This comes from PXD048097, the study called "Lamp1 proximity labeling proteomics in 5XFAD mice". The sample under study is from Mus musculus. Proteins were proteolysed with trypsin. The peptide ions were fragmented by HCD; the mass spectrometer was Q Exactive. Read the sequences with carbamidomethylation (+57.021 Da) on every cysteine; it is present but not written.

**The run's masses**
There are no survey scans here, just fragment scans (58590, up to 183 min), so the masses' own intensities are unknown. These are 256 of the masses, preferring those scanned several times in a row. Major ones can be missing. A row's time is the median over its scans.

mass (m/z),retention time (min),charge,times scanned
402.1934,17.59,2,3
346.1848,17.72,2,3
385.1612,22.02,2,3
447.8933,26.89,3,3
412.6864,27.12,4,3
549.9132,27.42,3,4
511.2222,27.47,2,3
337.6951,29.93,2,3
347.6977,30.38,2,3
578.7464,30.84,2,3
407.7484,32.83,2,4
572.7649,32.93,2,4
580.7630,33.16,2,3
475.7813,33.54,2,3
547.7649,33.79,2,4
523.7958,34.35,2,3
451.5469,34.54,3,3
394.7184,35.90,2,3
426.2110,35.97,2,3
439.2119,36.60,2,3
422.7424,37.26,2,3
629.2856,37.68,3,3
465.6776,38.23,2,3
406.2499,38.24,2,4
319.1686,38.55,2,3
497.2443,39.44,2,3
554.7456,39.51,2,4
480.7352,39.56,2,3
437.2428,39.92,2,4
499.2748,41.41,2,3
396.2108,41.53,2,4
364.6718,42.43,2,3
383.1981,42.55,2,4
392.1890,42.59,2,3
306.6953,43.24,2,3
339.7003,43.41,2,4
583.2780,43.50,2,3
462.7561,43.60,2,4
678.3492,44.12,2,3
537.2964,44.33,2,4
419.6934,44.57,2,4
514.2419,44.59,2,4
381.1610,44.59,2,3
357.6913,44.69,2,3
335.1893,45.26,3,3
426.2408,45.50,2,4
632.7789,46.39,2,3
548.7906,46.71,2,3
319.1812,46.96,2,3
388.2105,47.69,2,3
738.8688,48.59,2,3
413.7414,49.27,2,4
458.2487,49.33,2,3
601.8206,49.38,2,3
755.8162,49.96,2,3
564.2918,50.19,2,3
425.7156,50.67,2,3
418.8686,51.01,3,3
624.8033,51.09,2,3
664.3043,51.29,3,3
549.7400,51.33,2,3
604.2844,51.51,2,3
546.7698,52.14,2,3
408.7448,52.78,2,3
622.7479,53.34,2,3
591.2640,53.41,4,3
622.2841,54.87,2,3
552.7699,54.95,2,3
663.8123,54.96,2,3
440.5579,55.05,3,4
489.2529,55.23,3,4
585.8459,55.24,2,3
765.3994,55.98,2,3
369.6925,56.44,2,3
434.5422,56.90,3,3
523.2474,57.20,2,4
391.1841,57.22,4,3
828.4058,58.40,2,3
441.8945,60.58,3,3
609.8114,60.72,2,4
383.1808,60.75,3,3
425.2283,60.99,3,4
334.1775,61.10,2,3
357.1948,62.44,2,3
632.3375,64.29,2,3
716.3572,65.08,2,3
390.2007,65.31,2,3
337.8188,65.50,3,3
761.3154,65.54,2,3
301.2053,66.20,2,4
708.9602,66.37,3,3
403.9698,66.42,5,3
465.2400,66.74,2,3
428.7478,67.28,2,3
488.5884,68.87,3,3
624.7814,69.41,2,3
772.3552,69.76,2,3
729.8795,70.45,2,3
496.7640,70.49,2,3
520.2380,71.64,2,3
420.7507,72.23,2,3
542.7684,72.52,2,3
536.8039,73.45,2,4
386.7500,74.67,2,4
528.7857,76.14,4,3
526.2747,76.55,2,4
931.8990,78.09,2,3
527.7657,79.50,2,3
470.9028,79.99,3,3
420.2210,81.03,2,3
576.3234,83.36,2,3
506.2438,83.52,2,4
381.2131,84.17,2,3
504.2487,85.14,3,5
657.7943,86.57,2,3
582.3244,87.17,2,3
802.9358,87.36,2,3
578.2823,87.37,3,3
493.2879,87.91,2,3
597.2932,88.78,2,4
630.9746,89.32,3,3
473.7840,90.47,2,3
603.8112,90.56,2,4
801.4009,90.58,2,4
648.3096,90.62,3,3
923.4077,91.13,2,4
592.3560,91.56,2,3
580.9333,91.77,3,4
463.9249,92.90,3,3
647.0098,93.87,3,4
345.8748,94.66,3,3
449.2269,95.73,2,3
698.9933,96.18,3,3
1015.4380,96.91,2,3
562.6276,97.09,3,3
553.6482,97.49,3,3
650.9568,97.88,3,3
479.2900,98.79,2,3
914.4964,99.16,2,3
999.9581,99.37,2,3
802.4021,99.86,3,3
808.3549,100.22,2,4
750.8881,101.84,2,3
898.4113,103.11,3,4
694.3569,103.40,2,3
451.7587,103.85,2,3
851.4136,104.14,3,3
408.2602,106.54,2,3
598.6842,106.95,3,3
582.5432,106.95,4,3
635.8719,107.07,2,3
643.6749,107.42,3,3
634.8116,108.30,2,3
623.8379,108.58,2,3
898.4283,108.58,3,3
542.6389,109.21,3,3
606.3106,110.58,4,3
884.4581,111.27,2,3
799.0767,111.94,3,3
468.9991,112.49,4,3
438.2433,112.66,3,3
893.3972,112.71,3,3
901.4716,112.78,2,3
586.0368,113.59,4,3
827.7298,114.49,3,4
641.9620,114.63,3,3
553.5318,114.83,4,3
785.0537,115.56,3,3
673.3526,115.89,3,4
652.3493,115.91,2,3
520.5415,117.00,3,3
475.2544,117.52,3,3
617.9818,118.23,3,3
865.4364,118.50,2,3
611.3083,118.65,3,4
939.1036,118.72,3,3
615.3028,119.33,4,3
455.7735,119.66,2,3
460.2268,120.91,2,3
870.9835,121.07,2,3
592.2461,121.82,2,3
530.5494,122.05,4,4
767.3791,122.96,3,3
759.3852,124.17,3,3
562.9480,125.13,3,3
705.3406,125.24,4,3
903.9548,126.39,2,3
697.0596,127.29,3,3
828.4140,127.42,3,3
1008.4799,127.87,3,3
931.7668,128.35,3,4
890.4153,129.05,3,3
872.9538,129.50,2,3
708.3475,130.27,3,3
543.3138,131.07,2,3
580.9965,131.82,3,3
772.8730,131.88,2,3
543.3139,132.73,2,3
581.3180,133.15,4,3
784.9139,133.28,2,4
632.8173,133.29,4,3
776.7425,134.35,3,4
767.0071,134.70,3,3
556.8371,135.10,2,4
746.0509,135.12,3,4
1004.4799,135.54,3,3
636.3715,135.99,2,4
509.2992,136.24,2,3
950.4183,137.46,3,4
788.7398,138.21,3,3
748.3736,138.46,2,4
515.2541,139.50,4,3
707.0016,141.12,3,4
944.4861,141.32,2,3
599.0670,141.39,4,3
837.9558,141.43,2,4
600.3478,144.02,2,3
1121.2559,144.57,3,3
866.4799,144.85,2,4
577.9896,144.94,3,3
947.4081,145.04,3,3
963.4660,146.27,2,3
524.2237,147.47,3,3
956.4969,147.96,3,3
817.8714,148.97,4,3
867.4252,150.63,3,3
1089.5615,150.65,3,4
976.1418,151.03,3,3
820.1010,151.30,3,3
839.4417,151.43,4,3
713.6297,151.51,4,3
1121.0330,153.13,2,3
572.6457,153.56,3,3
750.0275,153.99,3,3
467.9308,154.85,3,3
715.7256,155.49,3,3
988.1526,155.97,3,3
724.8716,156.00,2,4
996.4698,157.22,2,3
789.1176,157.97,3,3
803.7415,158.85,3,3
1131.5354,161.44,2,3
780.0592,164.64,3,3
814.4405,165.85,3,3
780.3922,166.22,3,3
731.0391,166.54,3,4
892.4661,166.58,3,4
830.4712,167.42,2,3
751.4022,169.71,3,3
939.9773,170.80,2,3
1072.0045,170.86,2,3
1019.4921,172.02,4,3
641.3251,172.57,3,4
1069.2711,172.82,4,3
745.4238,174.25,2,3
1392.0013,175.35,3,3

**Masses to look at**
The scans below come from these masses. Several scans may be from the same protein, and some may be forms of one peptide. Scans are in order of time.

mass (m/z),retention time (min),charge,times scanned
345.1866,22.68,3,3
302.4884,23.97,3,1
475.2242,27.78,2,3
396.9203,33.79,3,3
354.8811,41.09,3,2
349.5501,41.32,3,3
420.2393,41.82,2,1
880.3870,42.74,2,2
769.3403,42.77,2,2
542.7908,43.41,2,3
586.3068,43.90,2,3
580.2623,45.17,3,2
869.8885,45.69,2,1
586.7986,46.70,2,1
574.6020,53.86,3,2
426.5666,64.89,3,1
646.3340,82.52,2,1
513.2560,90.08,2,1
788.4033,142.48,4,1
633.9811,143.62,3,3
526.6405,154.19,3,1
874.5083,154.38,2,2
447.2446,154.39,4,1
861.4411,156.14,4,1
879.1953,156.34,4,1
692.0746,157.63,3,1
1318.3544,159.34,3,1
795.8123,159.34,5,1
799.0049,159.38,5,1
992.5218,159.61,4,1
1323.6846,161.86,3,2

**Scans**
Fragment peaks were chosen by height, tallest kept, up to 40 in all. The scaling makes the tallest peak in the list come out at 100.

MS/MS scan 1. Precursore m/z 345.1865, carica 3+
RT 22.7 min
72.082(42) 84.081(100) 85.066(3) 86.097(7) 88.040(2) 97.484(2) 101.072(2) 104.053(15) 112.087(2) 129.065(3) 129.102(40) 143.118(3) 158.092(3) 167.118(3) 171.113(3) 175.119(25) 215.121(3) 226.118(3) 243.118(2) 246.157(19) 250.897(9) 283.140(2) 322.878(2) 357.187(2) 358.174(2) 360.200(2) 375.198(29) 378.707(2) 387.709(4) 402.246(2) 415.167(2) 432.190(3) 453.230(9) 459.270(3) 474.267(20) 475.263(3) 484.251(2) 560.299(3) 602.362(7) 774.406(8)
Fragment assignments: y1 at 175.12 | y2 at 246.16 | y3 at 375.20 | y4 at 474.27 | y5 at 602.36 | y7 at 774.41 | y7^2+ at 387.71 | y8^2+ at 453.23 | b4 at 432.19 | y1-NH3 at 158.09 | y3-H2O at 357.19 | y3-NH3 at 358.17 | y7-H2O^2+ at 378.71 | b2-NH3 at 243.12 | b4-NH3 at 415.17 | immonium V at 72.08 | immonium K-NH3 at 84.08 | immonium D at 88.04 | immonium M at 104.05 | immonium R-NH3 at 112.09
Interpretation: KMGDKVEAR
Posterior probability: 0.99
Could also be: nothing close
From: Pyruvate carboxylase, mitochondrial (Pc, Q05920)

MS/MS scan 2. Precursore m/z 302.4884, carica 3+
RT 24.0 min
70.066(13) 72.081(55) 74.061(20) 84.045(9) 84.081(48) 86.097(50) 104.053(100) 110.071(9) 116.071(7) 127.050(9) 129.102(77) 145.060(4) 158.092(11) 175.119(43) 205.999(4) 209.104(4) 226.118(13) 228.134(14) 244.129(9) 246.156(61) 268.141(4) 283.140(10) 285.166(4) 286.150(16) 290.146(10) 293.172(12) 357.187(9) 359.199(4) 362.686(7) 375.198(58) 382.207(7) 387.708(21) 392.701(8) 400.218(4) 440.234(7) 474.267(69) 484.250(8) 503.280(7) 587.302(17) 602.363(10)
Compared with scan 1, the neutral mass is about 128.09 Da lighter. The peaks in common include that scan's y1, y2, y3, y4, y5 and y7^2+.
Fragment assignments: y1 at 175.12 | y2 at 246.16 | y3 at 375.20 | y4 at 474.27 | y5 at 602.36 | y6^2+ at 359.20 | y7^2+ at 387.71 | y1-NH3 at 158.09 | y3-H2O at 357.19 | y5-NH3^2+ at 293.17 | DK internal at 244.13 | GDKV internal at 400.22 | immonium V at 72.08 | immonium E-H2O at 84.05 | immonium K-NH3 at 84.08 | immonium M at 104.05
Interpretation: MGDKVEAR
Posterior probability: 0.99
Could also be: nothing close
From: Pyruvate carboxylase, mitochondrial (Pc, Q05920)

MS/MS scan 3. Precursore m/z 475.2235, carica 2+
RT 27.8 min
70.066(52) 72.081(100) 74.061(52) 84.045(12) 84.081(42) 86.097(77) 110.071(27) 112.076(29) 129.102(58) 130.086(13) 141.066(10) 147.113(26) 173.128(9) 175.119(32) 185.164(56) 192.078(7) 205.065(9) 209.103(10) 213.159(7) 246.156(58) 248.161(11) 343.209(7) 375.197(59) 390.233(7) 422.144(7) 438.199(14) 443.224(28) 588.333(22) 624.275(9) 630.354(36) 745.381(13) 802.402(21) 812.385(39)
Relative to scan 2, the neutral mass is about 43.99 Da heavier. Shared peaks include that scan's y1, y2 and y3.
Fragment assignments: y1 at 175.12 | y2 at 246.16 | y3 at 375.20 | y5 at 630.35 | y6 at 745.38 | y7 at 802.40 | b2 at 205.07 | b2-CH4SO at 141.07 | precursor-CH4SO^2+ at 443.22 | immonium V at 72.08 | immonium E-H2O at 84.05
Interpretation: M(ox)GDK(fo)VEAR
Posterior probability: 0.90
Could also be: nothing close
From: Pyruvate carboxylase, mitochondrial (Pc, Q05920)

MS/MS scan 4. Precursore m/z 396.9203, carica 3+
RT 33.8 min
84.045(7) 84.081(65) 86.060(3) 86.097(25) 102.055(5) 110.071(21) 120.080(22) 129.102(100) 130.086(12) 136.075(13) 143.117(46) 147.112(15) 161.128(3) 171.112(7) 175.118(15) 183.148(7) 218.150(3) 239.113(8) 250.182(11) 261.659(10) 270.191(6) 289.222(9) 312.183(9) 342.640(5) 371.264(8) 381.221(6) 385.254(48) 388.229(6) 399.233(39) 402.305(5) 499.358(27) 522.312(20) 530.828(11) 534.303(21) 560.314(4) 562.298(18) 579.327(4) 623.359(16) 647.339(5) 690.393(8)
Fragment assignments: y1 at 147.11 | y2 at 289.22 | y3 at 402.31 | y4 at 499.36 | y4^2+ at 250.18 | b2 at 270.19 | b3 at 399.23 | b4 at 562.30 | b5 at 690.39 | y1-H2O at 129.10 | y1-NH3 at 130.09 | b3-H2O at 381.22 | a4 at 534.30 | immonium E-H2O at 84.05 | immonium K-NH3 at 84.08 | immonium L/I at 86.10 | immonium E at 102.06 | immonium Y at 136.08
Interpretation: RLEYKPIK(me)K
Posterior probability: 0.90
Could also be: nothing close
From: Pyruvate carboxylase, mitochondrial (Pc, Q05920)

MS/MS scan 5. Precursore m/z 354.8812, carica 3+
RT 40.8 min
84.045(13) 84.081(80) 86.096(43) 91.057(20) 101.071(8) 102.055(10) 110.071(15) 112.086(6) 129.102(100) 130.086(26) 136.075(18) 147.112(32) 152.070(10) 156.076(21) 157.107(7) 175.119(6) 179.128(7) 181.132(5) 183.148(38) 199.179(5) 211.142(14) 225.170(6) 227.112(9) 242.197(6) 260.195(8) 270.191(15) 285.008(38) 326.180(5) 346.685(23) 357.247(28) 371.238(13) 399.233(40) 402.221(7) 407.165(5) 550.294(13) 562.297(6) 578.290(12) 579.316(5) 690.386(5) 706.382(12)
Fragment assignments: no ion series assigned
Interpretation: unassigned

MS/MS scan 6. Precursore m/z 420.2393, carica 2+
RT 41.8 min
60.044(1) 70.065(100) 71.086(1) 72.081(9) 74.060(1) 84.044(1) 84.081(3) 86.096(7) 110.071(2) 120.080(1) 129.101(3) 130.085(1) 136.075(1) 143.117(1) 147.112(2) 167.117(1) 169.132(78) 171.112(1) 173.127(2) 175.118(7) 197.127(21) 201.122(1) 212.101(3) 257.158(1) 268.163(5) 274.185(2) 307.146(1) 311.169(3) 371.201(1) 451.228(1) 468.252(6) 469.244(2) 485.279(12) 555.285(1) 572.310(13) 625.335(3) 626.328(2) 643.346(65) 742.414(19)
Fragment assignments: y1 at 175.12 | y2 at 274.19 | y4 at 485.28 | y5 at 572.31 | y6 at 643.35 | y7 at 742.41 | b2 at 197.13 | b3 at 268.16 | y2-NH3 at 257.16 | y3-NH3 at 371.20 | y4-NH3 at 468.25 | y5-NH3 at 555.29 | y6-H2O at 625.34 | a2 at 169.13 | VA-CO internal at 143.12 | VA internal at 171.11 | PN internal at 212.10 | PNV internal at 311.17 | immonium S at 60.04 | immonium P at 70.07 | immonium V at 72.08
Interpretation: PVASPNVR
Posterior probability: 0.99
Could also be: nothing close
From: Pyruvate carboxylase, mitochondrial (Pc, Q05920)

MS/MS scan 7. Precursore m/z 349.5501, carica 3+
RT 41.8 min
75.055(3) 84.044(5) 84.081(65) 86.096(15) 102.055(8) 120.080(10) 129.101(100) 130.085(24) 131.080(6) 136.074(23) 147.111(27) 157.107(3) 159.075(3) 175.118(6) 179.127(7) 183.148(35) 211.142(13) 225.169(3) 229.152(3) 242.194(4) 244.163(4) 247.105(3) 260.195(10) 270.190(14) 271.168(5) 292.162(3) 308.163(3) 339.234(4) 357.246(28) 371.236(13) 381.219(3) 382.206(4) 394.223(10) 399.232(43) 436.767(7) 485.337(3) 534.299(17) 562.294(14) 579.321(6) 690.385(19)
Against scan 4, this peptide measures about 142.11 Da lighter. Shared peaks include scan 4's b2, b3, b4, b5 and y1. Moved by the same mass, divided by the ion's charge: scan 4's y3 to 260.20 (y2 here), y4 to 357.25 (y3 here), y4^2+ to 179.13 (y3^2+ here).
Fragment assignments: y1 at 147.11 | y2 at 260.20 | y3 at 357.25 | y3^2+ at 179.13 | y4 at 485.34 | b2 at 270.19 | b3 at 399.23 | b4 at 562.29 | b5 at 690.39 | b6^2+ at 394.22 | y1-H2O at 129.10 | y1-NH3 at 130.09 | y3-H2O at 339.23 | b3-H2O at 381.22 | b3-NH3 at 382.21 | a2 at 242.19 | a3 at 371.24 | a4 at 534.30 | PI-CO internal at 183.15 | PI internal at 211.14 | YK internal at 292.16 | immonium E-H2O at 84.04 | immonium K-NH3 at 84.08 | immonium L/I at 86.10 | immonium E at 102.06 | immonium Y at 136.07
Interpretation: RLEYKPIK
Posterior probability: 0.99
Could also be: nothing close
From: Pyruvate carboxylase, mitochondrial (Pc, Q05920)

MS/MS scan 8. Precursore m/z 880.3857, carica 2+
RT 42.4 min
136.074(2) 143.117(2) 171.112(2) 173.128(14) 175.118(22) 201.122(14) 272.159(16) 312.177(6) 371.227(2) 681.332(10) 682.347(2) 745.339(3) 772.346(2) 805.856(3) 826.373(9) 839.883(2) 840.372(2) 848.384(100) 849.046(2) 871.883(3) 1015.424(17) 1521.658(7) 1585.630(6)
Fragment assignments: y1 at 175.12 | y2 at 312.18 | y6 at 745.34 | b2 at 201.12 | b3 at 272.16 | b4 at 371.23 | b7 at 772.35 | b9 at 1015.42 | b14 at 1585.63 | b14-CH4SO at 1521.66 | a2 at 173.13 | precursor-CH4SO^2+ at 848.38 | VA-CO internal at 143.12 | VA internal at 171.11 | immonium Y at 136.07
Interpretation: TVAVYSEQDTGQM(ox)HR, carrying a sodium ion in place of a proton (+21.982 Da) at an undetermined site
Posterior probability: 0.90
Could also be: nothing close
From: Pyruvate carboxylase, mitochondrial (Pc, Q05920)

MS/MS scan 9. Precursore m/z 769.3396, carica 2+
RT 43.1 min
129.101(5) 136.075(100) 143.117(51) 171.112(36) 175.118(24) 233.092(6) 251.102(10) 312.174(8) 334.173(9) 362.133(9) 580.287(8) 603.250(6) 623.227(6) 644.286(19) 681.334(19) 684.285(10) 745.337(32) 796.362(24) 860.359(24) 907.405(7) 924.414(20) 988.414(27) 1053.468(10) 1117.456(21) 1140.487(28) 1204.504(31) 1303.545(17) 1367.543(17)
Compared with scan 8, the neutral mass is about 222.09 Da lighter. Shared peaks include scan 8's y1, y2 and y6.
Fragment assignments: y1 at 175.12 | y2 at 312.17 | y5 at 644.29 | y6 at 745.34 | y7 at 860.36 | y8 at 988.41 | y9 at 1117.46 | y10 at 1204.50 | y11 at 1367.54 | y11^2+ at 684.29 | b2 at 171.11 | b3 at 334.17 | y5-CH4SO at 580.29 | y6-CH4SO at 681.33 | y7-CH4SO at 796.36 | y8-CH4SO at 924.41 | y9-CH4SO at 1053.47 | y10-CH4SO at 1140.49 | a2 at 143.12 | YS-H2O internal at 233.09 | YS internal at 251.10 | immonium Y at 136.08
Interpretation: AVYSEQDTGQM(ox)HR
Posterior probability: 0.99
Could also be: nothing close
From: Pyruvate carboxylase, mitochondrial (Pc, Q05920)

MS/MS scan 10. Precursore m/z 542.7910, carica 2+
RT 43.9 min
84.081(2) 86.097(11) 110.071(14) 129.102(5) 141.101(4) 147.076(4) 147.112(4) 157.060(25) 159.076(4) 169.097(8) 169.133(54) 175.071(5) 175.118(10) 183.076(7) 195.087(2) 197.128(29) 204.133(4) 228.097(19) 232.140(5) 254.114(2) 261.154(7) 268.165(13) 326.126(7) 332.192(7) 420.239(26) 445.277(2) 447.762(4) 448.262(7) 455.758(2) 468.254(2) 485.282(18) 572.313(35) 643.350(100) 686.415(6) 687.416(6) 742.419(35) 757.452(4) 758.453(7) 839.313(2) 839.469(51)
Against scan 6, this peptide measures about 245.10 Da heavier. The peaks in common include scan 6's y1, y4, y5, y6 and y7.
Fragment assignments: y1 at 175.12 | y4 at 485.28 | y5 at 572.31 | y6 at 643.35 | y7 at 742.42 | y8 at 839.47 | y8^2+ at 420.24 | y9^2+ at 455.76 | b2 at 175.07 | y4-NH3 at 468.25 | b2-H2O at 157.06 | b3-H2O at 228.10 | a2 at 147.08 | AP-CO internal at 141.10 | SA internal at 159.08 | AP internal at 169.10 | PV-CO internal at 169.13 | PV internal at 197.13 | APV internal at 268.17
Interpretation: SSAPVASPNVR
Posterior probability: 0.99
Could also be: nothing close
From: Pyruvate carboxylase, mitochondrial (Pc, Q05920)

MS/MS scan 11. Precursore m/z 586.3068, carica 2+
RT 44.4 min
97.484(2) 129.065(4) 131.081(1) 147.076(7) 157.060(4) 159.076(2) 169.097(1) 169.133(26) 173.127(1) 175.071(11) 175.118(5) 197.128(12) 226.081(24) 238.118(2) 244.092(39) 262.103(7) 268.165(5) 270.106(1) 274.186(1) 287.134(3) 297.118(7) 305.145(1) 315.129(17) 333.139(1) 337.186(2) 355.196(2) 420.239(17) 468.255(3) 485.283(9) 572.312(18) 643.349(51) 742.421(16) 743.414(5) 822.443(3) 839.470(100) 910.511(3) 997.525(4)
Against scan 10, this peptide measures about 87.03 Da heavier. Shared peaks include that scan's b2, y1, y4, y5, y6, y7, y8 and y8^2+.
Fragment assignments: y1 at 175.12 | y2 at 274.19 | y4 at 485.28 | y5 at 572.31 | y6 at 643.35 | y7 at 742.42 | y8 at 839.47 | y8^2+ at 420.24 | y9 at 910.51 | b2 at 175.07 | b3 at 262.10 | b4 at 333.14 | y4-NH3 at 468.26 | y8-NH3 at 822.44 | b2-H2O at 157.06 | b3-H2O at 244.09 | b4-H2O at 315.13 | a2 at 147.08 | a4 at 305.15 | SA-CO internal at 131.08 | SA internal at 159.08 | AP internal at 169.10 | PV-CO internal at 169.13 | PV internal at 197.13 | APV internal at 268.17 | SAPV internal at 355.20
Interpretation: SSSAPVASPNVR
Posterior probability: 0.99
Could also be: nothing close
From: Pyruvate carboxylase, mitochondrial (Pc, Q05920)

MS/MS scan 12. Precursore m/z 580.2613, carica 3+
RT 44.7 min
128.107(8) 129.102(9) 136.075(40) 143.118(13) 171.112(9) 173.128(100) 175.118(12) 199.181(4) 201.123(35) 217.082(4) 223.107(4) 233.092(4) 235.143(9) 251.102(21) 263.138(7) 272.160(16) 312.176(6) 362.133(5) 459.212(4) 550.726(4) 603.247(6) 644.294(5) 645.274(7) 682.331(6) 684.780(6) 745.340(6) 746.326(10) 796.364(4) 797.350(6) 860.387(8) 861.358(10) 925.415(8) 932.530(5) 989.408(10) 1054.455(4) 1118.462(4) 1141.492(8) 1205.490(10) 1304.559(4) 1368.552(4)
Compared with scan 8, the neutral mass is about 20.99 Da lighter. Recurring here: scan 8's b2, b3, y1 and y2.
Fragment assignments: y1 at 175.12 | y2 at 312.18 | y3 at 459.21 | y5 at 645.27 | y6 at 746.33 | y7 at 861.36 | y8 at 989.41 | y9 at 1118.46 | y10 at 1205.49 | y10^2+ at 603.25 | y11 at 1368.55 | y11^2+ at 684.78 | b2 at 201.12 | b3 at 272.16 | y6-CH4SO at 682.33 | y7-CH4SO at 797.35 | y8-CH4SO at 925.42 | y9-CH4SO at 1054.46 | y9-H2O^2+ at 550.73 | y10-CH4SO at 1141.49 | a2 at 173.13 | VA-CO internal at 143.12 | VA internal at 171.11 | SE internal at 217.08 | YS-CO internal at 223.11 | YS-H2O internal at 233.09 | VY-CO internal at 235.14 | YS internal at 251.10 | VY internal at 263.14 | immonium Y at 136.08
Interpretation: TVAVYSEQDTGQ(deam)M(ox)HR
Posterior probability: 0.80
Could also be: TVAVYSEQ(deam)DTGQM(ox)HR (prob. 0.10)
From: Pyruvate carboxylase, mitochondrial (Pc, Q05920)

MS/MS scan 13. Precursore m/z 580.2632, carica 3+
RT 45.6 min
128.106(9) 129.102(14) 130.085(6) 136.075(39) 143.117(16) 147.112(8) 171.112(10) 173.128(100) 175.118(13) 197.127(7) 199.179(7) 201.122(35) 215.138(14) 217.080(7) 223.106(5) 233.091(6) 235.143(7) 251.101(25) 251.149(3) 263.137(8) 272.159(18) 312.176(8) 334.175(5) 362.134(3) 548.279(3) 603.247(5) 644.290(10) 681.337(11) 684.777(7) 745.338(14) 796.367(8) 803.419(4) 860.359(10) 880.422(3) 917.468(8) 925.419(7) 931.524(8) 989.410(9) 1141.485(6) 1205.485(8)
Relative to scan 8, the neutral mass is about 20.99 Da lighter. The peaks in common include scan 8's b2, b3, y1, y2 and y6.
Fragment assignments: y1 at 175.12 | y2 at 312.18 | y5 at 644.29 | y6 at 745.34 | y7 at 860.36 | y8 at 989.41 | y10 at 1205.49 | y10^2+ at 603.25 | y11^2+ at 684.78 | b2 at 201.12 | b3 at 272.16 | y6-CH4SO at 681.34 | y7-CH4SO at 796.37 | y10-CH4SO at 1141.49 | a2 at 173.13 | VA-CO internal at 143.12 | VA internal at 171.11 | SE internal at 217.08 | YS-CO internal at 223.11 | YS-H2O internal at 233.09 | VY-CO internal at 235.14 | YS internal at 251.10 | VY internal at 263.14 | AVY internal at 334.18 | immonium Y at 136.08
Interpretation: TVAVYSEQ(deam)DTGQM(ox)HR
Posterior probability: 0.98
Could also be: nothing close
From: Pyruvate carboxylase, mitochondrial (Pc, Q05920)

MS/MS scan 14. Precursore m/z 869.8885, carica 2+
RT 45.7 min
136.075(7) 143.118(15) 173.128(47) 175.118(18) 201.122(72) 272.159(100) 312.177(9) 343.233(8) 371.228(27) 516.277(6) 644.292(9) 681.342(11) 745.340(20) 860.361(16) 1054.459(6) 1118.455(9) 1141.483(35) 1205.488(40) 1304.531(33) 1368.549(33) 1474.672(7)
The same neutral mass as scan 13, in a different charge state and at about the same time. Recurring here: that scan's b2, b3, y1, y2, y5, y6, y7 and y10.
Fragment assignments: y1 at 175.12 | y2 at 312.18 | y5 at 644.29 | y6 at 745.34 | y7 at 860.36 | y9 at 1118.46 | y10 at 1205.49 | y11 at 1368.55 | b2 at 201.12 | b3 at 272.16 | b4 at 371.23 | y6-CH4SO at 681.34 | y9-CH4SO at 1054.46 | y10-CH4SO at 1141.48 | b5-H2O at 516.28 | a2 at 173.13 | a4 at 343.23 | immonium Y at 136.08
Interpretation: TVAVYSEQ(deam)DTGQM(ox)HR
Posterior probability: 0.95
Could also be: nothing close
From: Pyruvate carboxylase, mitochondrial (Pc, Q05920)

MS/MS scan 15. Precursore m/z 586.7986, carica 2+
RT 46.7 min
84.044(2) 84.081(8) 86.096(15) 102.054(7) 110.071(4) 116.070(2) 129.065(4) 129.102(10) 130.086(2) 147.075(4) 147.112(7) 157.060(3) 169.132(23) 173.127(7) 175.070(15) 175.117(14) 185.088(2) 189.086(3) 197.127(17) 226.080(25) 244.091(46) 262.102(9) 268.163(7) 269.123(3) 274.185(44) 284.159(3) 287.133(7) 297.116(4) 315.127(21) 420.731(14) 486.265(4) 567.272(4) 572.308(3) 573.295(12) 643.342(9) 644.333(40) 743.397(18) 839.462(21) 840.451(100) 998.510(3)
Against scan 11, this peptide measures about 0.98 Da heavier. The peaks in common include scan 11's b2, b3, y1 and y2. Moved by the same mass: that scan's y4 to 486.27, y5 to 573.30, y6 to 644.33, y7 to 743.40, y8 to 840.45.
Fragment assignments: y1 at 175.12 | y2 at 274.19 | y4 at 486.27 | y5 at 573.30 | y6 at 644.33 | y7 at 743.40 | y8 at 840.45 | y8^2+ at 420.73 | y10 at 998.51 | b2 at 175.07 | b3 at 262.10 | b2-H2O at 157.06 | b3-H2O at 244.09 | b4-H2O at 315.13 | a2 at 147.08 | PV-CO internal at 169.13 | PV internal at 197.13 | APV internal at 268.16 | PVASPN(deam) internal at 567.27
Interpretation: SSSAPVASPN(deam)VR
Posterior probability: 0.99
Could also be: nothing close
From: Pyruvate carboxylase, mitochondrial (Pc, Q05920)

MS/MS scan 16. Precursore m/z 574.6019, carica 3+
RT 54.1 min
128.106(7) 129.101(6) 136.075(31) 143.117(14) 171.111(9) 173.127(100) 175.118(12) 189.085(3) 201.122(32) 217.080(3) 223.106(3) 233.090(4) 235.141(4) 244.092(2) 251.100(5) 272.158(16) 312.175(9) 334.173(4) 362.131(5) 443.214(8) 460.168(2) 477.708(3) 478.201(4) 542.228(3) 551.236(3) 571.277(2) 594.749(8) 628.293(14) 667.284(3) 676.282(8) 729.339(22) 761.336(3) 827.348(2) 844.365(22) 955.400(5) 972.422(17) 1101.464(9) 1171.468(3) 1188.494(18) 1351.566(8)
Against scan 14, the neutral mass is about 16.98 Da lighter. Shared peaks include that scan's b2, b3, y1 and y2. Moved by the same mass: that scan's y9 to 1101.46, y10 to 1188.49, y11 to 1351.57.
Fragment assignments: y1 at 175.12 | y2 at 312.18 | y3 at 443.21 | y4 at 571.28 | y5 at 628.29 | y6 at 729.34 | y7 at 844.37 | y8 at 972.42 | y9 at 1101.46 | y9^2+ at 551.24 | y10 at 1188.49 | y10^2+ at 594.75 | y11 at 1351.57 | y11^2+ at 676.28 | y13^2+ at 761.34 | b2 at 201.12 | b3 at 272.16 | y8-NH3 at 955.40 | y8-H2O^2+ at 477.71 | y8-NH3^2+ at 478.20 | y9-H2O^2+ at 542.23 | y10-NH3 at 1171.47 | y11-H2O^2+ at 667.28 | a2 at 173.13 | VA-CO internal at 143.12 | VA internal at 171.11 | SE-CO internal at 189.09 | SE internal at 217.08 | YS-CO internal at 223.11 | YS-H2O internal at 233.09 | QD internal at 244.09 | YS internal at 251.10 | AVY internal at 334.17 | immonium Y at 136.08
Interpretation: TVAVYSEQDTGQMHR
Posterior probability: 0.99
Could also be: nothing close
From: Pyruvate carboxylase, mitochondrial (Pc, Q05920)

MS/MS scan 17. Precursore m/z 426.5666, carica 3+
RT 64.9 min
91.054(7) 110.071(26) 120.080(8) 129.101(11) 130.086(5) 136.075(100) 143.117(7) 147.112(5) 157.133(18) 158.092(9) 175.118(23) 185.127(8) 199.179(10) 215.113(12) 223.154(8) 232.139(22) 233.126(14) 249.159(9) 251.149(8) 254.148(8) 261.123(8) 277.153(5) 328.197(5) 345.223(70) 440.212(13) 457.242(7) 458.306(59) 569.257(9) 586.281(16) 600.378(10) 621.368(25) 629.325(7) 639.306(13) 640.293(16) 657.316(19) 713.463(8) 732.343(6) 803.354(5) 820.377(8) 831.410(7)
Fragment assignments: no ion series assigned
Interpretation: unidentified

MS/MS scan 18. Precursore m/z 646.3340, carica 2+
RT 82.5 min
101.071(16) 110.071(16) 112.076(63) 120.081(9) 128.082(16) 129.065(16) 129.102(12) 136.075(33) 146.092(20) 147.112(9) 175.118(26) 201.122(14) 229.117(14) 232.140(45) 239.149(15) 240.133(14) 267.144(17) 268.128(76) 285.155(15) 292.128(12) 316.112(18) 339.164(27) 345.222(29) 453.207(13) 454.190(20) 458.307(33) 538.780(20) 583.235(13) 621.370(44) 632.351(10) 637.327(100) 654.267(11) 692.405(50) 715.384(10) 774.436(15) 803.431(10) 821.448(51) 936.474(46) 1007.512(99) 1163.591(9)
Fragment assignments: y1 at 175.12 | y2 at 232.14 | y3 at 345.22 | y4 at 458.31 | y5 at 621.37 | y6 at 692.41 | y7 at 821.45 | y8 at 936.47 | y9 at 1007.51 | y10 at 1163.59 | b2 at 285.16 | y7-H2O at 803.43 | b2-H2O at 267.14 | b2-NH3 at 268.13 | b3-NH3 at 339.16 | b4-H2O at 453.21 | b4-NH3 at 454.19 | b5-NH3 at 583.24 | b6-NH3 at 654.27 | a1 at 101.07 | precursor-H2O^2+ at 637.33 | ADE internal at 316.11 | immonium Y at 136.08
Interpretation: QK(fo)ADEAYLIGR
Posterior probability: 0.90
Could also be: nothing close
From: Pyruvate carboxylase, mitochondrial (Pc, Q05920)

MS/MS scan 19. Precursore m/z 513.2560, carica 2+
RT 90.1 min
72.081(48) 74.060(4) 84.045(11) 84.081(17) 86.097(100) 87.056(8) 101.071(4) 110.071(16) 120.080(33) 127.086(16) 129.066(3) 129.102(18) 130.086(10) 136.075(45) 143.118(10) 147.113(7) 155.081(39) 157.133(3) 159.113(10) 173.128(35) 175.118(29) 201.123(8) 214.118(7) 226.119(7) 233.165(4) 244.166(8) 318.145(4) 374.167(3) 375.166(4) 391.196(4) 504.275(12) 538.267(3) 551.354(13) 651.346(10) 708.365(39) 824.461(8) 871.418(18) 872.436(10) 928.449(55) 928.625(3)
Fragment assignments: y1 at 175.12 | y3 at 391.20 | y4 at 504.28 | y5 at 651.35 | y6 at 708.37 | y7 at 871.42 | y8 at 928.45 | b2 at 155.08 | b3 at 318.15 | b4 at 375.17 | y3-NH3 at 374.17 | a2 at 127.09 | LS-CO internal at 173.13 | LS internal at 201.12 | immonium E-H2O at 84.05 | immonium L/I at 86.10 | immonium F at 120.08 | immonium Y at 136.08
Interpretation: PGYGFLSER
Posterior probability: 0.99
Could also be: nothing close
From: Pyruvate carboxylase, mitochondrial (Pc, Q05920)

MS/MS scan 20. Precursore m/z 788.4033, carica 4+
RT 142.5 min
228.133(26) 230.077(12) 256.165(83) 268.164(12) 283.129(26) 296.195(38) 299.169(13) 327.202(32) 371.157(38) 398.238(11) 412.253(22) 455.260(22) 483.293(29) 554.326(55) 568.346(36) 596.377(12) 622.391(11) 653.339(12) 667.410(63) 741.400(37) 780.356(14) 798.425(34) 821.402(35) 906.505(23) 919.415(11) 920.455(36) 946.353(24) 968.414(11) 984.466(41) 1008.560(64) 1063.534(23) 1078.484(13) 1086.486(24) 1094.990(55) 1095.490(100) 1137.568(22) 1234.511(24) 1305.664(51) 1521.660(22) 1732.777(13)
Fragment assignments: y2 at 283.13 | y8 at 968.41 | y10 at 1234.51 | y13 at 1521.66 | y20^2+ at 1094.99 | b3 at 256.17 | b7 at 568.35 | b8 at 667.41 | y20-NH3^2+ at 1086.49 | AGV internal at 228.13 | VPV internal at 296.20 | AAGV internal at 299.17 | AIAA internal at 327.20 | PGTD internal at 371.16 | y20^2+ M+1 at 1095.49
Interpretation: AIAIAAGVPVVPGTDSPISSLHEAHEFSNTY
Posterior probability: 0.90
Could also be: nothing close
From: a variant or close relative of Pyruvate carboxylase, mitochondrial (Pc, Q05920)

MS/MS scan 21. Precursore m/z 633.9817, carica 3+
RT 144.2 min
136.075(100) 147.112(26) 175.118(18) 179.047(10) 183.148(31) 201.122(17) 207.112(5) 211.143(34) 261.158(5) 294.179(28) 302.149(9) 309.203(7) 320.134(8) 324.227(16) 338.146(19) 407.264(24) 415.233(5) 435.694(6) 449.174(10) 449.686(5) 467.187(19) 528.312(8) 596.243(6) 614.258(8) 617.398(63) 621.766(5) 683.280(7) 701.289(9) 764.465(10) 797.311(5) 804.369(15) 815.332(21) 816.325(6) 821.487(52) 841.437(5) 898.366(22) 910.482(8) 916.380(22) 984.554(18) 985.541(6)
Fragment assignments: y1 at 147.11 | y2 at 294.18 | y3 at 407.26 | y5 at 617.40 | y5^2+ at 309.20 | y6 at 764.47 | y7 at 821.49 | y8 at 984.55 | b3 at 338.15 | b4 at 467.19 | b5 at 614.26 | b6 at 701.29 | b7 at 815.33 | b8 at 916.38 | b3-H2O at 320.13 | b4-H2O at 449.17 | b5-H2O at 596.24 | b6-H2O at 683.28 | b7-H2O at 797.31 | b8-H2O at 898.37 | b8-H2O^2+ at 449.69 | PI-CO internal at 183.15 | PI internal at 211.14 | IF internal at 261.16 | GFP internal at 302.15 | PII internal at 324.23 | GFPI internal at 415.23 | immonium Y at 136.08
Interpretation: EAHEFSNTYGFPIIFK
Posterior probability: 0.99
Could also be: nothing close
From: a variant or close relative of Pyruvate carboxylase, mitochondrial (Pc, Q05920)

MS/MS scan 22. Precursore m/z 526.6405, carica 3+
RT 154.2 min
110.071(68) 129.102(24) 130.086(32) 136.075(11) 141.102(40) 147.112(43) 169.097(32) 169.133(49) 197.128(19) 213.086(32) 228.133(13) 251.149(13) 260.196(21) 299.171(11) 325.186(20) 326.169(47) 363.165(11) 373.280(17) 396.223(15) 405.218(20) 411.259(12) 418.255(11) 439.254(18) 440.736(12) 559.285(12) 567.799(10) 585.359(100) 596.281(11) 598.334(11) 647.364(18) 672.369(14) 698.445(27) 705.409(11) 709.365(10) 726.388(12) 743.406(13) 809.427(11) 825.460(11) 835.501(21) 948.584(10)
Fragment assignments: y1 at 147.11 | y2 at 260.20 | y3 at 373.28 | y5 at 585.36 | y6 at 698.45 | y7 at 835.50 | y7^2+ at 418.26 | y8 at 948.58 | y12^2+ at 705.41 | b2 at 169.10 | b4 at 396.22 | b7 at 743.41 | b8^2+ at 440.74 | y1-H2O at 129.10 | y1-NH3 at 130.09 | y11-NH3^2+ at 647.36 | a2 at 141.10 | PV-CO internal at 169.13 | PV internal at 197.13 | PD internal at 213.09 | VQ internal at 228.13 | LH internal at 251.15 | VQA internal at 299.17 | PVQ internal at 325.19 | IPD internal at 326.17 | QAY internal at 363.17 | IPDI internal at 439.25 | PVQAY internal at 559.29 | PVQAYL internal at 672.37 | immonium H at 110.07 | immonium Y at 136.08
Interpretation: APVQAYLHIPDIIK
Posterior probability: 0.99
Could also be: nothing close
From: Pyruvate carboxylase, mitochondrial (Pc, Q05920)

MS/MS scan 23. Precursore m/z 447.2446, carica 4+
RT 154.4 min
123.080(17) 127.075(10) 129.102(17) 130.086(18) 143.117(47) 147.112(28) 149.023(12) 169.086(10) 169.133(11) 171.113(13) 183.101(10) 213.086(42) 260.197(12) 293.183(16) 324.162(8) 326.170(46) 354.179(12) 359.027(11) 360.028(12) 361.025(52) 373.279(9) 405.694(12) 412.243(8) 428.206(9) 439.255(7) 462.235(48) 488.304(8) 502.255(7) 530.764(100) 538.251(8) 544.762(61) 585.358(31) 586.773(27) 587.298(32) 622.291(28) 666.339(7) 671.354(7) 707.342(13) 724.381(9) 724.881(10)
Fragment assignments: no ion series assigned
Interpretation: unknown

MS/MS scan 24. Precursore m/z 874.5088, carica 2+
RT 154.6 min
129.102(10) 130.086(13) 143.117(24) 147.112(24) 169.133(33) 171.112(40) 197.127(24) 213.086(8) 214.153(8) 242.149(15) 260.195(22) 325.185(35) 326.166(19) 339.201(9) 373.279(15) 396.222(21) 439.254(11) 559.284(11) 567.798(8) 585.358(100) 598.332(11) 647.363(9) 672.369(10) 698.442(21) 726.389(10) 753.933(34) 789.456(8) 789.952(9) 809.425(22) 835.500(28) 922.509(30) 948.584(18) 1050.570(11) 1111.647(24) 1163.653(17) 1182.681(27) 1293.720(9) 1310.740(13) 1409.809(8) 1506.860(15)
Relative to scan 22, this peptide measures about 170.10 Da heavier. Recurring here: scan 22's y1, y2, y3, y5, y6, y7 and y8. Moved by the same mass: scan 22's b2 to 339.20 (b4 here).
Fragment assignments: y1 at 147.11 | y2 at 260.20 | y3 at 373.28 | y5 at 585.36 | y6 at 698.44 | y7 at 835.50 | y8 at 948.58 | y9 at 1111.65 | y10 at 1182.68 | y11 at 1310.74 | y12 at 1409.81 | y13 at 1506.86 | y13^2+ at 753.93 | y14^2+ at 789.46 | b2 at 171.11 | b3 at 242.15 | b4 at 339.20 | b10 at 1050.57 | b11 at 1163.65 | y1-H2O at 129.10 | y1-NH3 at 130.09 | y11-NH3 at 1293.72 | y11-NH3^2+ at 647.36 | a2 at 143.12 | a3 at 214.15 | PV-CO internal at 169.13 | PV internal at 197.13 | PD internal at 213.09 | PVQ internal at 325.19 | APVQ internal at 396.22 | IPDI internal at 439.25 | PVQAY internal at 559.28 | PVQAYL internal at 672.37 | y14^2+ M+1 at 789.95
Interpretation: GLAPVQAYLHIPDIIK
Posterior probability: 0.99
Could also be: nothing close
From: Pyruvate carboxylase, mitochondrial (Pc, Q05920)

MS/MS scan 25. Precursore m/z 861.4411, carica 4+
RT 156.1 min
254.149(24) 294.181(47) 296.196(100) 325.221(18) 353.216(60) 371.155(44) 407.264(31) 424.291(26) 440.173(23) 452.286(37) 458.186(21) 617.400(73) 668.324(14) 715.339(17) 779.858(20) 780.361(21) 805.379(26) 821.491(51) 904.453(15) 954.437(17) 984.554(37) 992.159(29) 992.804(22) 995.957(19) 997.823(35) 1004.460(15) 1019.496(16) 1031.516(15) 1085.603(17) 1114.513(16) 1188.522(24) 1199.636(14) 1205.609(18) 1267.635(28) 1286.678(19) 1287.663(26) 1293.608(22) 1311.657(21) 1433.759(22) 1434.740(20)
Against scan 21, the neutral mass is about 1542.81 Da heavier. The peaks in common include scan 21's y2, y3, y5, y7 and y8.
Fragment assignments: y2 at 294.18 | y3 at 407.26 | y5 at 617.40 | y7 at 821.49 | y8 at 984.55 | y9 at 1085.60 | y10 at 1199.64 | y11 at 1286.68 | y12 at 1433.76 | y22^2+ at 1267.64 | y27^3+ at 997.82 | b3 at 254.15 | b4 at 353.22 | b5 at 452.29 | a4 at 325.22 | a5 at 424.29 | VPV internal at 296.20 | PGTD internal at 371.16 | PGTDS internal at 458.19
Interpretation: GVPVVPGTDSPISSLHEAHEFSNTYGFPIIFK
Posterior probability: 0.90
Could also be: nothing close
From: a variant or close relative of Pyruvate carboxylase, mitochondrial (Pc, Q05920)

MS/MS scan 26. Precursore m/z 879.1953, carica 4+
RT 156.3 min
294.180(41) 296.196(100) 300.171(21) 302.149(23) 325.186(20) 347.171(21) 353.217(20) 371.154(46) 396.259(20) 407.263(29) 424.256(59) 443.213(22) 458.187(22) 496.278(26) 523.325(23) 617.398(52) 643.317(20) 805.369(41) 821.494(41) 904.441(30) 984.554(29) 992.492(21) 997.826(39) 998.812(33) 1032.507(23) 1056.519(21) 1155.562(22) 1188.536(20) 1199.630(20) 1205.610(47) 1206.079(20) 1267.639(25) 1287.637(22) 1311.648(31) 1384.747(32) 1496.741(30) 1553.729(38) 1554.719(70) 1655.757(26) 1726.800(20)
Compared with scan 25, the neutral mass is about 71.02 Da heavier. Recurring here: that scan's y2, y3, y5, y7, y8, y10, y22^2+ and y27^3+.
Fragment assignments: y2 at 294.18 | y3 at 407.26 | y5 at 617.40 | y7 at 821.49 | y8 at 984.55 | y10 at 1199.63 | y22^2+ at 1267.64 | y27^3+ at 997.83 | b4 at 325.19 | b5 at 424.26 | b6 at 523.33 | b29^3+ at 998.81 | b24-H2O^2+ at 1206.08 | a5 at 396.26 | VPV internal at 296.20 | GFP internal at 302.15 | GVPV internal at 353.22 | PGTD internal at 371.15 | PGTDS internal at 458.19
Interpretation: AGVPVVPGTDSPISSLHEAHEFSNTYGFPIIFK
Posterior probability: 0.90
Could also be: nothing close
From: a variant or close relative of Pyruvate carboxylase, mitochondrial (Pc, Q05920)

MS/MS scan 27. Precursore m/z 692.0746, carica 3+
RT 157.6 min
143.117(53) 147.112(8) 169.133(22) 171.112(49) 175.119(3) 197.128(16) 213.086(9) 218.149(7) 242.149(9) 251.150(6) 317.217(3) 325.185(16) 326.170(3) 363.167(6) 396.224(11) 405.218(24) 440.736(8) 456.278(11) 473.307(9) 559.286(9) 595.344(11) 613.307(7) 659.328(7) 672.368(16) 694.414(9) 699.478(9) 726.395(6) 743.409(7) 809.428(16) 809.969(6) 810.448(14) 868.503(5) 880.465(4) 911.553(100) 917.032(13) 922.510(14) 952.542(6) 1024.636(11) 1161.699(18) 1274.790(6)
Against scan 24, the neutral mass is about 326.20 Da heavier. The peaks in common include that scan's b2, b3 and y1. Moved by the same mass: that scan's y3 to 699.48 (y6 here), y5 to 911.55 (y8 here), y6 to 1024.64 (y9 here), y7 to 1161.70 (y10 here), y8 to 1274.79 (y11 here).
Fragment assignments: y1 at 147.11 | y2 at 218.15 | y3 at 317.22 | y4 at 473.31 | y6 at 699.48 | y8 at 911.55 | y8^2+ at 456.28 | y9 at 1024.64 | y10 at 1161.70 | y11 at 1274.79 | y15^2+ at 868.50 | y16^2+ at 917.03 | y17^2+ at 952.54 | b2 at 171.11 | b3 at 242.15 | y14-H2O^2+ at 809.97 | a2 at 143.12 | PV-CO internal at 169.13 | PV internal at 197.13 | PD internal at 213.09 | LH internal at 251.15 | PVQ internal at 325.19 | IPD internal at 326.17 | QAY internal at 363.17 | APVQ internal at 396.22 | PVQAY internal at 559.29 | PDIIK(fo) internal at 595.34 | PVQAYL internal at 672.37 | PDIIK(fo)V internal at 694.41
Interpretation: GLAPVQAYLHIPDIIK(fo)VAK
Posterior probability: 0.90
Could also be: nothing close
From: Pyruvate carboxylase, mitochondrial (Pc, Q05920)

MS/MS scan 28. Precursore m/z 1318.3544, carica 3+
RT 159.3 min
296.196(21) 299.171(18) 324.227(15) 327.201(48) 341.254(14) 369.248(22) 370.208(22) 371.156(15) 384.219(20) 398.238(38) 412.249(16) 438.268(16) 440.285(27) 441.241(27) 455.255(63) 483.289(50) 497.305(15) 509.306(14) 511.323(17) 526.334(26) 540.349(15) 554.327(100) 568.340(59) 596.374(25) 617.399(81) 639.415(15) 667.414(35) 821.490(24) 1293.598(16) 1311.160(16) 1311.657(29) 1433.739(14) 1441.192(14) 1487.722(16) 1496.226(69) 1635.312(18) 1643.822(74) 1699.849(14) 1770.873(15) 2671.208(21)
Compared with scan 25, the neutral mass is about 510.31 Da heavier. The peaks in common include that scan's y5, y7 and y12.
Fragment assignments: y5 at 617.40 | y7 at 821.49 | y12 at 1433.74 | y14 at 1699.85 | y15 at 1770.87 | y23^2+ at 1311.16 | y27^2+ at 1496.23 | y30^2+ at 1643.82 | b4 at 369.25 | b5 at 440.29 | b6 at 511.32 | b7 at 568.34 | b8 at 667.41 | y27-NH3^2+ at 1487.72 | y30-NH3^2+ at 1635.31 | a4 at 341.25 | a7 at 540.35 | a8 at 639.42 | VPV internal at 296.20 | AAGV internal at 299.17 | PII internal at 324.23 | AIAA internal at 327.20 | PGTD internal at 371.16 | y23^2+ M+1 at 1311.66
Interpretation: AIAIAAGVPVVPGTDSPISSLHEAHEFSNTYGFPIIFK
Posterior probability: 0.90
Could also be: nothing close
From: a variant or close relative of Pyruvate carboxylase, mitochondrial (Pc, Q05920)

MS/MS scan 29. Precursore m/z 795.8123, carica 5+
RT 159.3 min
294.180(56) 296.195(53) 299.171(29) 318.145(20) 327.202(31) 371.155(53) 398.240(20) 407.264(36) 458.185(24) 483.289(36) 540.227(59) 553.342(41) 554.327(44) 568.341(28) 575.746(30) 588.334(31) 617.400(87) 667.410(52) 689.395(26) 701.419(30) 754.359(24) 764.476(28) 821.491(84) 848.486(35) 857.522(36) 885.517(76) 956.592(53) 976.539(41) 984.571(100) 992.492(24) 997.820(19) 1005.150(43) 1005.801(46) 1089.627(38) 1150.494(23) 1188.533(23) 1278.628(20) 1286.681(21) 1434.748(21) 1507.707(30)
Fragment assignments: y2 at 294.18 | y3 at 407.26 | y5 at 617.40 | y7 at 821.49 | y8 at 984.57 | y11 at 1286.68 | y22^2+ at 1278.63 | y27^3+ at 1005.15 | b7 at 568.34 | b8 at 667.41 | b9 at 764.48 | b30^3+ at 997.82 | VPV internal at 296.20 | AAGV internal at 299.17 | AIAA internal at 327.20 | PGTD internal at 371.16 | PGTDS internal at 458.19
Interpretation: AIAIAAGVPVVPGTDSPISSLHEAHEFSNTYGFPIIFK with a sodium ion in place of a proton (+21.982 Da) (unlocalised)
Posterior probability: 0.40
Could also be: none of these (prob. 0.60)
From: a variant or close relative of Pyruvate carboxylase, mitochondrial (Pc, Q05920), if the peptide is right

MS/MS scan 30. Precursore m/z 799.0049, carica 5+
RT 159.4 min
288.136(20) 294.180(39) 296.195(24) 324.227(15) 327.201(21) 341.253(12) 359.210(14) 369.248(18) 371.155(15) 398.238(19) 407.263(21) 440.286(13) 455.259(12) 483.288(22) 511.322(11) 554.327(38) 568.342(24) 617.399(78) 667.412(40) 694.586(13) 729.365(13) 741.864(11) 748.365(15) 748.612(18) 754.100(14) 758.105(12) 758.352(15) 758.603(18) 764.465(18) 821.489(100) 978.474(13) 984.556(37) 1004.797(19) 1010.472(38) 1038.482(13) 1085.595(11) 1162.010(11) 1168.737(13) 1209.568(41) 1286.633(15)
Fragment assignments: y2 at 294.18 | y3 at 407.26 | y5 at 617.40 | y7 at 821.49 | y8 at 984.56 | y9 at 1085.60 | y27^3+ at 1010.47 | b4 at 369.25 | b5 at 440.29 | b6 at 511.32 | b7 at 568.34 | b8 at 667.41 | b9 at 764.47 | a4 at 341.25 | VPV internal at 296.20 | PII internal at 324.23 | AIAA internal at 327.20 | PGTD internal at 371.16
Interpretation: AIAIAAGVPVVPGTDSPISSLHEAHEFSNTYGFPIIFK with a calcium ion in place of two protons (+37.947 Da); the site is not settled
Posterior probability: 0.40
Could also be: none of these (prob. 0.60)
From: a variant or close relative of Pyruvate carboxylase, mitochondrial (Pc, Q05920), if the peptide is right

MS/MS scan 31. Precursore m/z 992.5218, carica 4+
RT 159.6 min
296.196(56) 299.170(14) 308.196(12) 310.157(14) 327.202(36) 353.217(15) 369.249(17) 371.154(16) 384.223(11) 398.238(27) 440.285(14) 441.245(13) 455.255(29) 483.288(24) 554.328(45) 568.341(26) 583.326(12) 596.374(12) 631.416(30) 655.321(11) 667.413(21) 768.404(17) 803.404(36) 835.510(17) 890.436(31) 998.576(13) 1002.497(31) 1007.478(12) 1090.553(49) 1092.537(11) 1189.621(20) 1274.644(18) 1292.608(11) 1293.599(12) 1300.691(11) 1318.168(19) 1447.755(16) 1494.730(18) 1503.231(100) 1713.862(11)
Fragment assignments: no ion series assigned
Interpretation: none found

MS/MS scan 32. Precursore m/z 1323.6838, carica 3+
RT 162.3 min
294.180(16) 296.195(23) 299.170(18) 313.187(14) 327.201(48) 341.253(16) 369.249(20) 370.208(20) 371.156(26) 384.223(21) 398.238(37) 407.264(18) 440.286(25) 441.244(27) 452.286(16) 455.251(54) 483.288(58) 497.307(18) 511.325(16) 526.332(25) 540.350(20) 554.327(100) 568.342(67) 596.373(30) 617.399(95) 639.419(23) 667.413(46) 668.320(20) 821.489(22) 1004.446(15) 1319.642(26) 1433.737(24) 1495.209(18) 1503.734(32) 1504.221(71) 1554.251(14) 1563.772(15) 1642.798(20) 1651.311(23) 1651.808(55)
Fragment assignments: y2 at 294.18 | y3 at 407.26 | y5 at 617.40 | y7 at 821.49 | y12 at 1433.74 | y27^2+ at 1504.22 | y30^2+ at 1651.81 | b4 at 369.25 | b5 at 440.29 | b6 at 511.33 | b7 at 568.34 | b8 at 667.41 | y27-H2O^2+ at 1495.21 | y30-H2O^2+ at 1642.80 | a4 at 341.25 | a7 at 540.35 | a8 at 639.42 | VPV internal at 296.20 | AAGV internal at 299.17 | IAAG internal at 313.19 | AIAA internal at 327.20
Interpretation: AIAIAAGVPVVP(ox)GTDSPISSLHEAHEFSNTYGFPIIFK
Posterior probability: 0.30
Could also be: none of these (prob. 0.70)
From: a variant or close relative of Pyruvate carboxylase, mitochondrial (Pc, Q05920), if the peptide is right

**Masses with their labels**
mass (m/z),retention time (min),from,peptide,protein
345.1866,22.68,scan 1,KMGDKVEAR,Pc
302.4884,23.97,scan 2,MGDKVEAR,Pc
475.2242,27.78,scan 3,M(ox)GDK(fo)VEAR,Pc
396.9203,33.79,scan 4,RLEYKPIK(me)K,Pc
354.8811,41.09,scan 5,unassigned,-
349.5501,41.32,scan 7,RLEYKPIK,Pc
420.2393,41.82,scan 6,PVASPNVR,Pc
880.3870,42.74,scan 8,"TVAVYSEQDTGQM(ox)HR and a sodium ion in place of a proton (+21.982 Da), position not fixed by the fragments",Pc
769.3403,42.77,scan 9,AVYSEQDTGQM(ox)HR,Pc
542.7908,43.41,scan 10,SSAPVASPNVR,Pc
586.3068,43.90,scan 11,SSSAPVASPNVR,Pc
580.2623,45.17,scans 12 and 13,TVAVYSEQ(deam)DTGQM(ox)HR,Pc
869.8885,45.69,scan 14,TVAVYSEQ(deam)DTGQM(ox)HR,Pc
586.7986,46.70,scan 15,SSSAPVASPN(deam)VR,Pc
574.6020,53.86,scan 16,TVAVYSEQDTGQMHR,Pc
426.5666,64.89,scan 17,unassigned,-
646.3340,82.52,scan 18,QK(fo)ADEAYLIGR,Pc
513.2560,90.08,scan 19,PGYGFLSER,Pc
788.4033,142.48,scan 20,AIAIAAGVPVVPGTDSPISSLHEAHEFSNTY,a variant or close relative of Pc
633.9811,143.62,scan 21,EAHEFSNTYGFPIIFK,a variant or close relative of Pc
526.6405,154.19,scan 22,APVQAYLHIPDIIK,Pc
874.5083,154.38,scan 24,GLAPVQAYLHIPDIIK,Pc
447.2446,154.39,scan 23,unassigned,-
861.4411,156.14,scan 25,GVPVVPGTDSPISSLHEAHEFSNTYGFPIIFK,a variant or close relative of Pc
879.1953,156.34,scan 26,AGVPVVPGTDSPISSLHEAHEFSNTYGFPIIFK,a variant or close relative of Pc
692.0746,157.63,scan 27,GLAPVQAYLHIPDIIK(fo)VAK,Pc
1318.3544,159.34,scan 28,AIAIAAGVPVVPGTDSPISSLHEAHEFSNTYGFPIIFK,a variant or close relative of Pc
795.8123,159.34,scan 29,AIAIAAGVPVVPGTDSPISSLHEAHEFSNTYGFPIIFK with a sodium ion in place of a proton (+21.982 Da); the site is not settled (only a guess),"a variant or close relative of Pc, if the peptide is right"
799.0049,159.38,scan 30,"AIAIAAGVPVVPGTDSPISSLHEAHEFSNTYGFPIIFK, carrying a calcium ion in place of two protons (+37.947 Da) at an undetermined site (only a guess)","a variant or close relative of Pc, if the peptide is right"
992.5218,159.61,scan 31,unassigned,-
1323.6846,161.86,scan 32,AIAIAAGVPVVP(ox)GTDSPISSLHEAHEFSNTYGFPIIFK (only a guess),"a variant or close relative of Pc, if the peptide is right"

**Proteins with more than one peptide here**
- Scans 1, 2, 3, 4, 6, 7, 8, 9, 10, 11, 12, 13, 14, 15, 16, 18, 19, 20, 21, 22, 24, 25, 26, 27 and 28: 19 peptides of Pyruvate carboxylase, mitochondrial (Pc, Q05920) or of its close relatives. Scans 29, 30 and 32 may belong here too.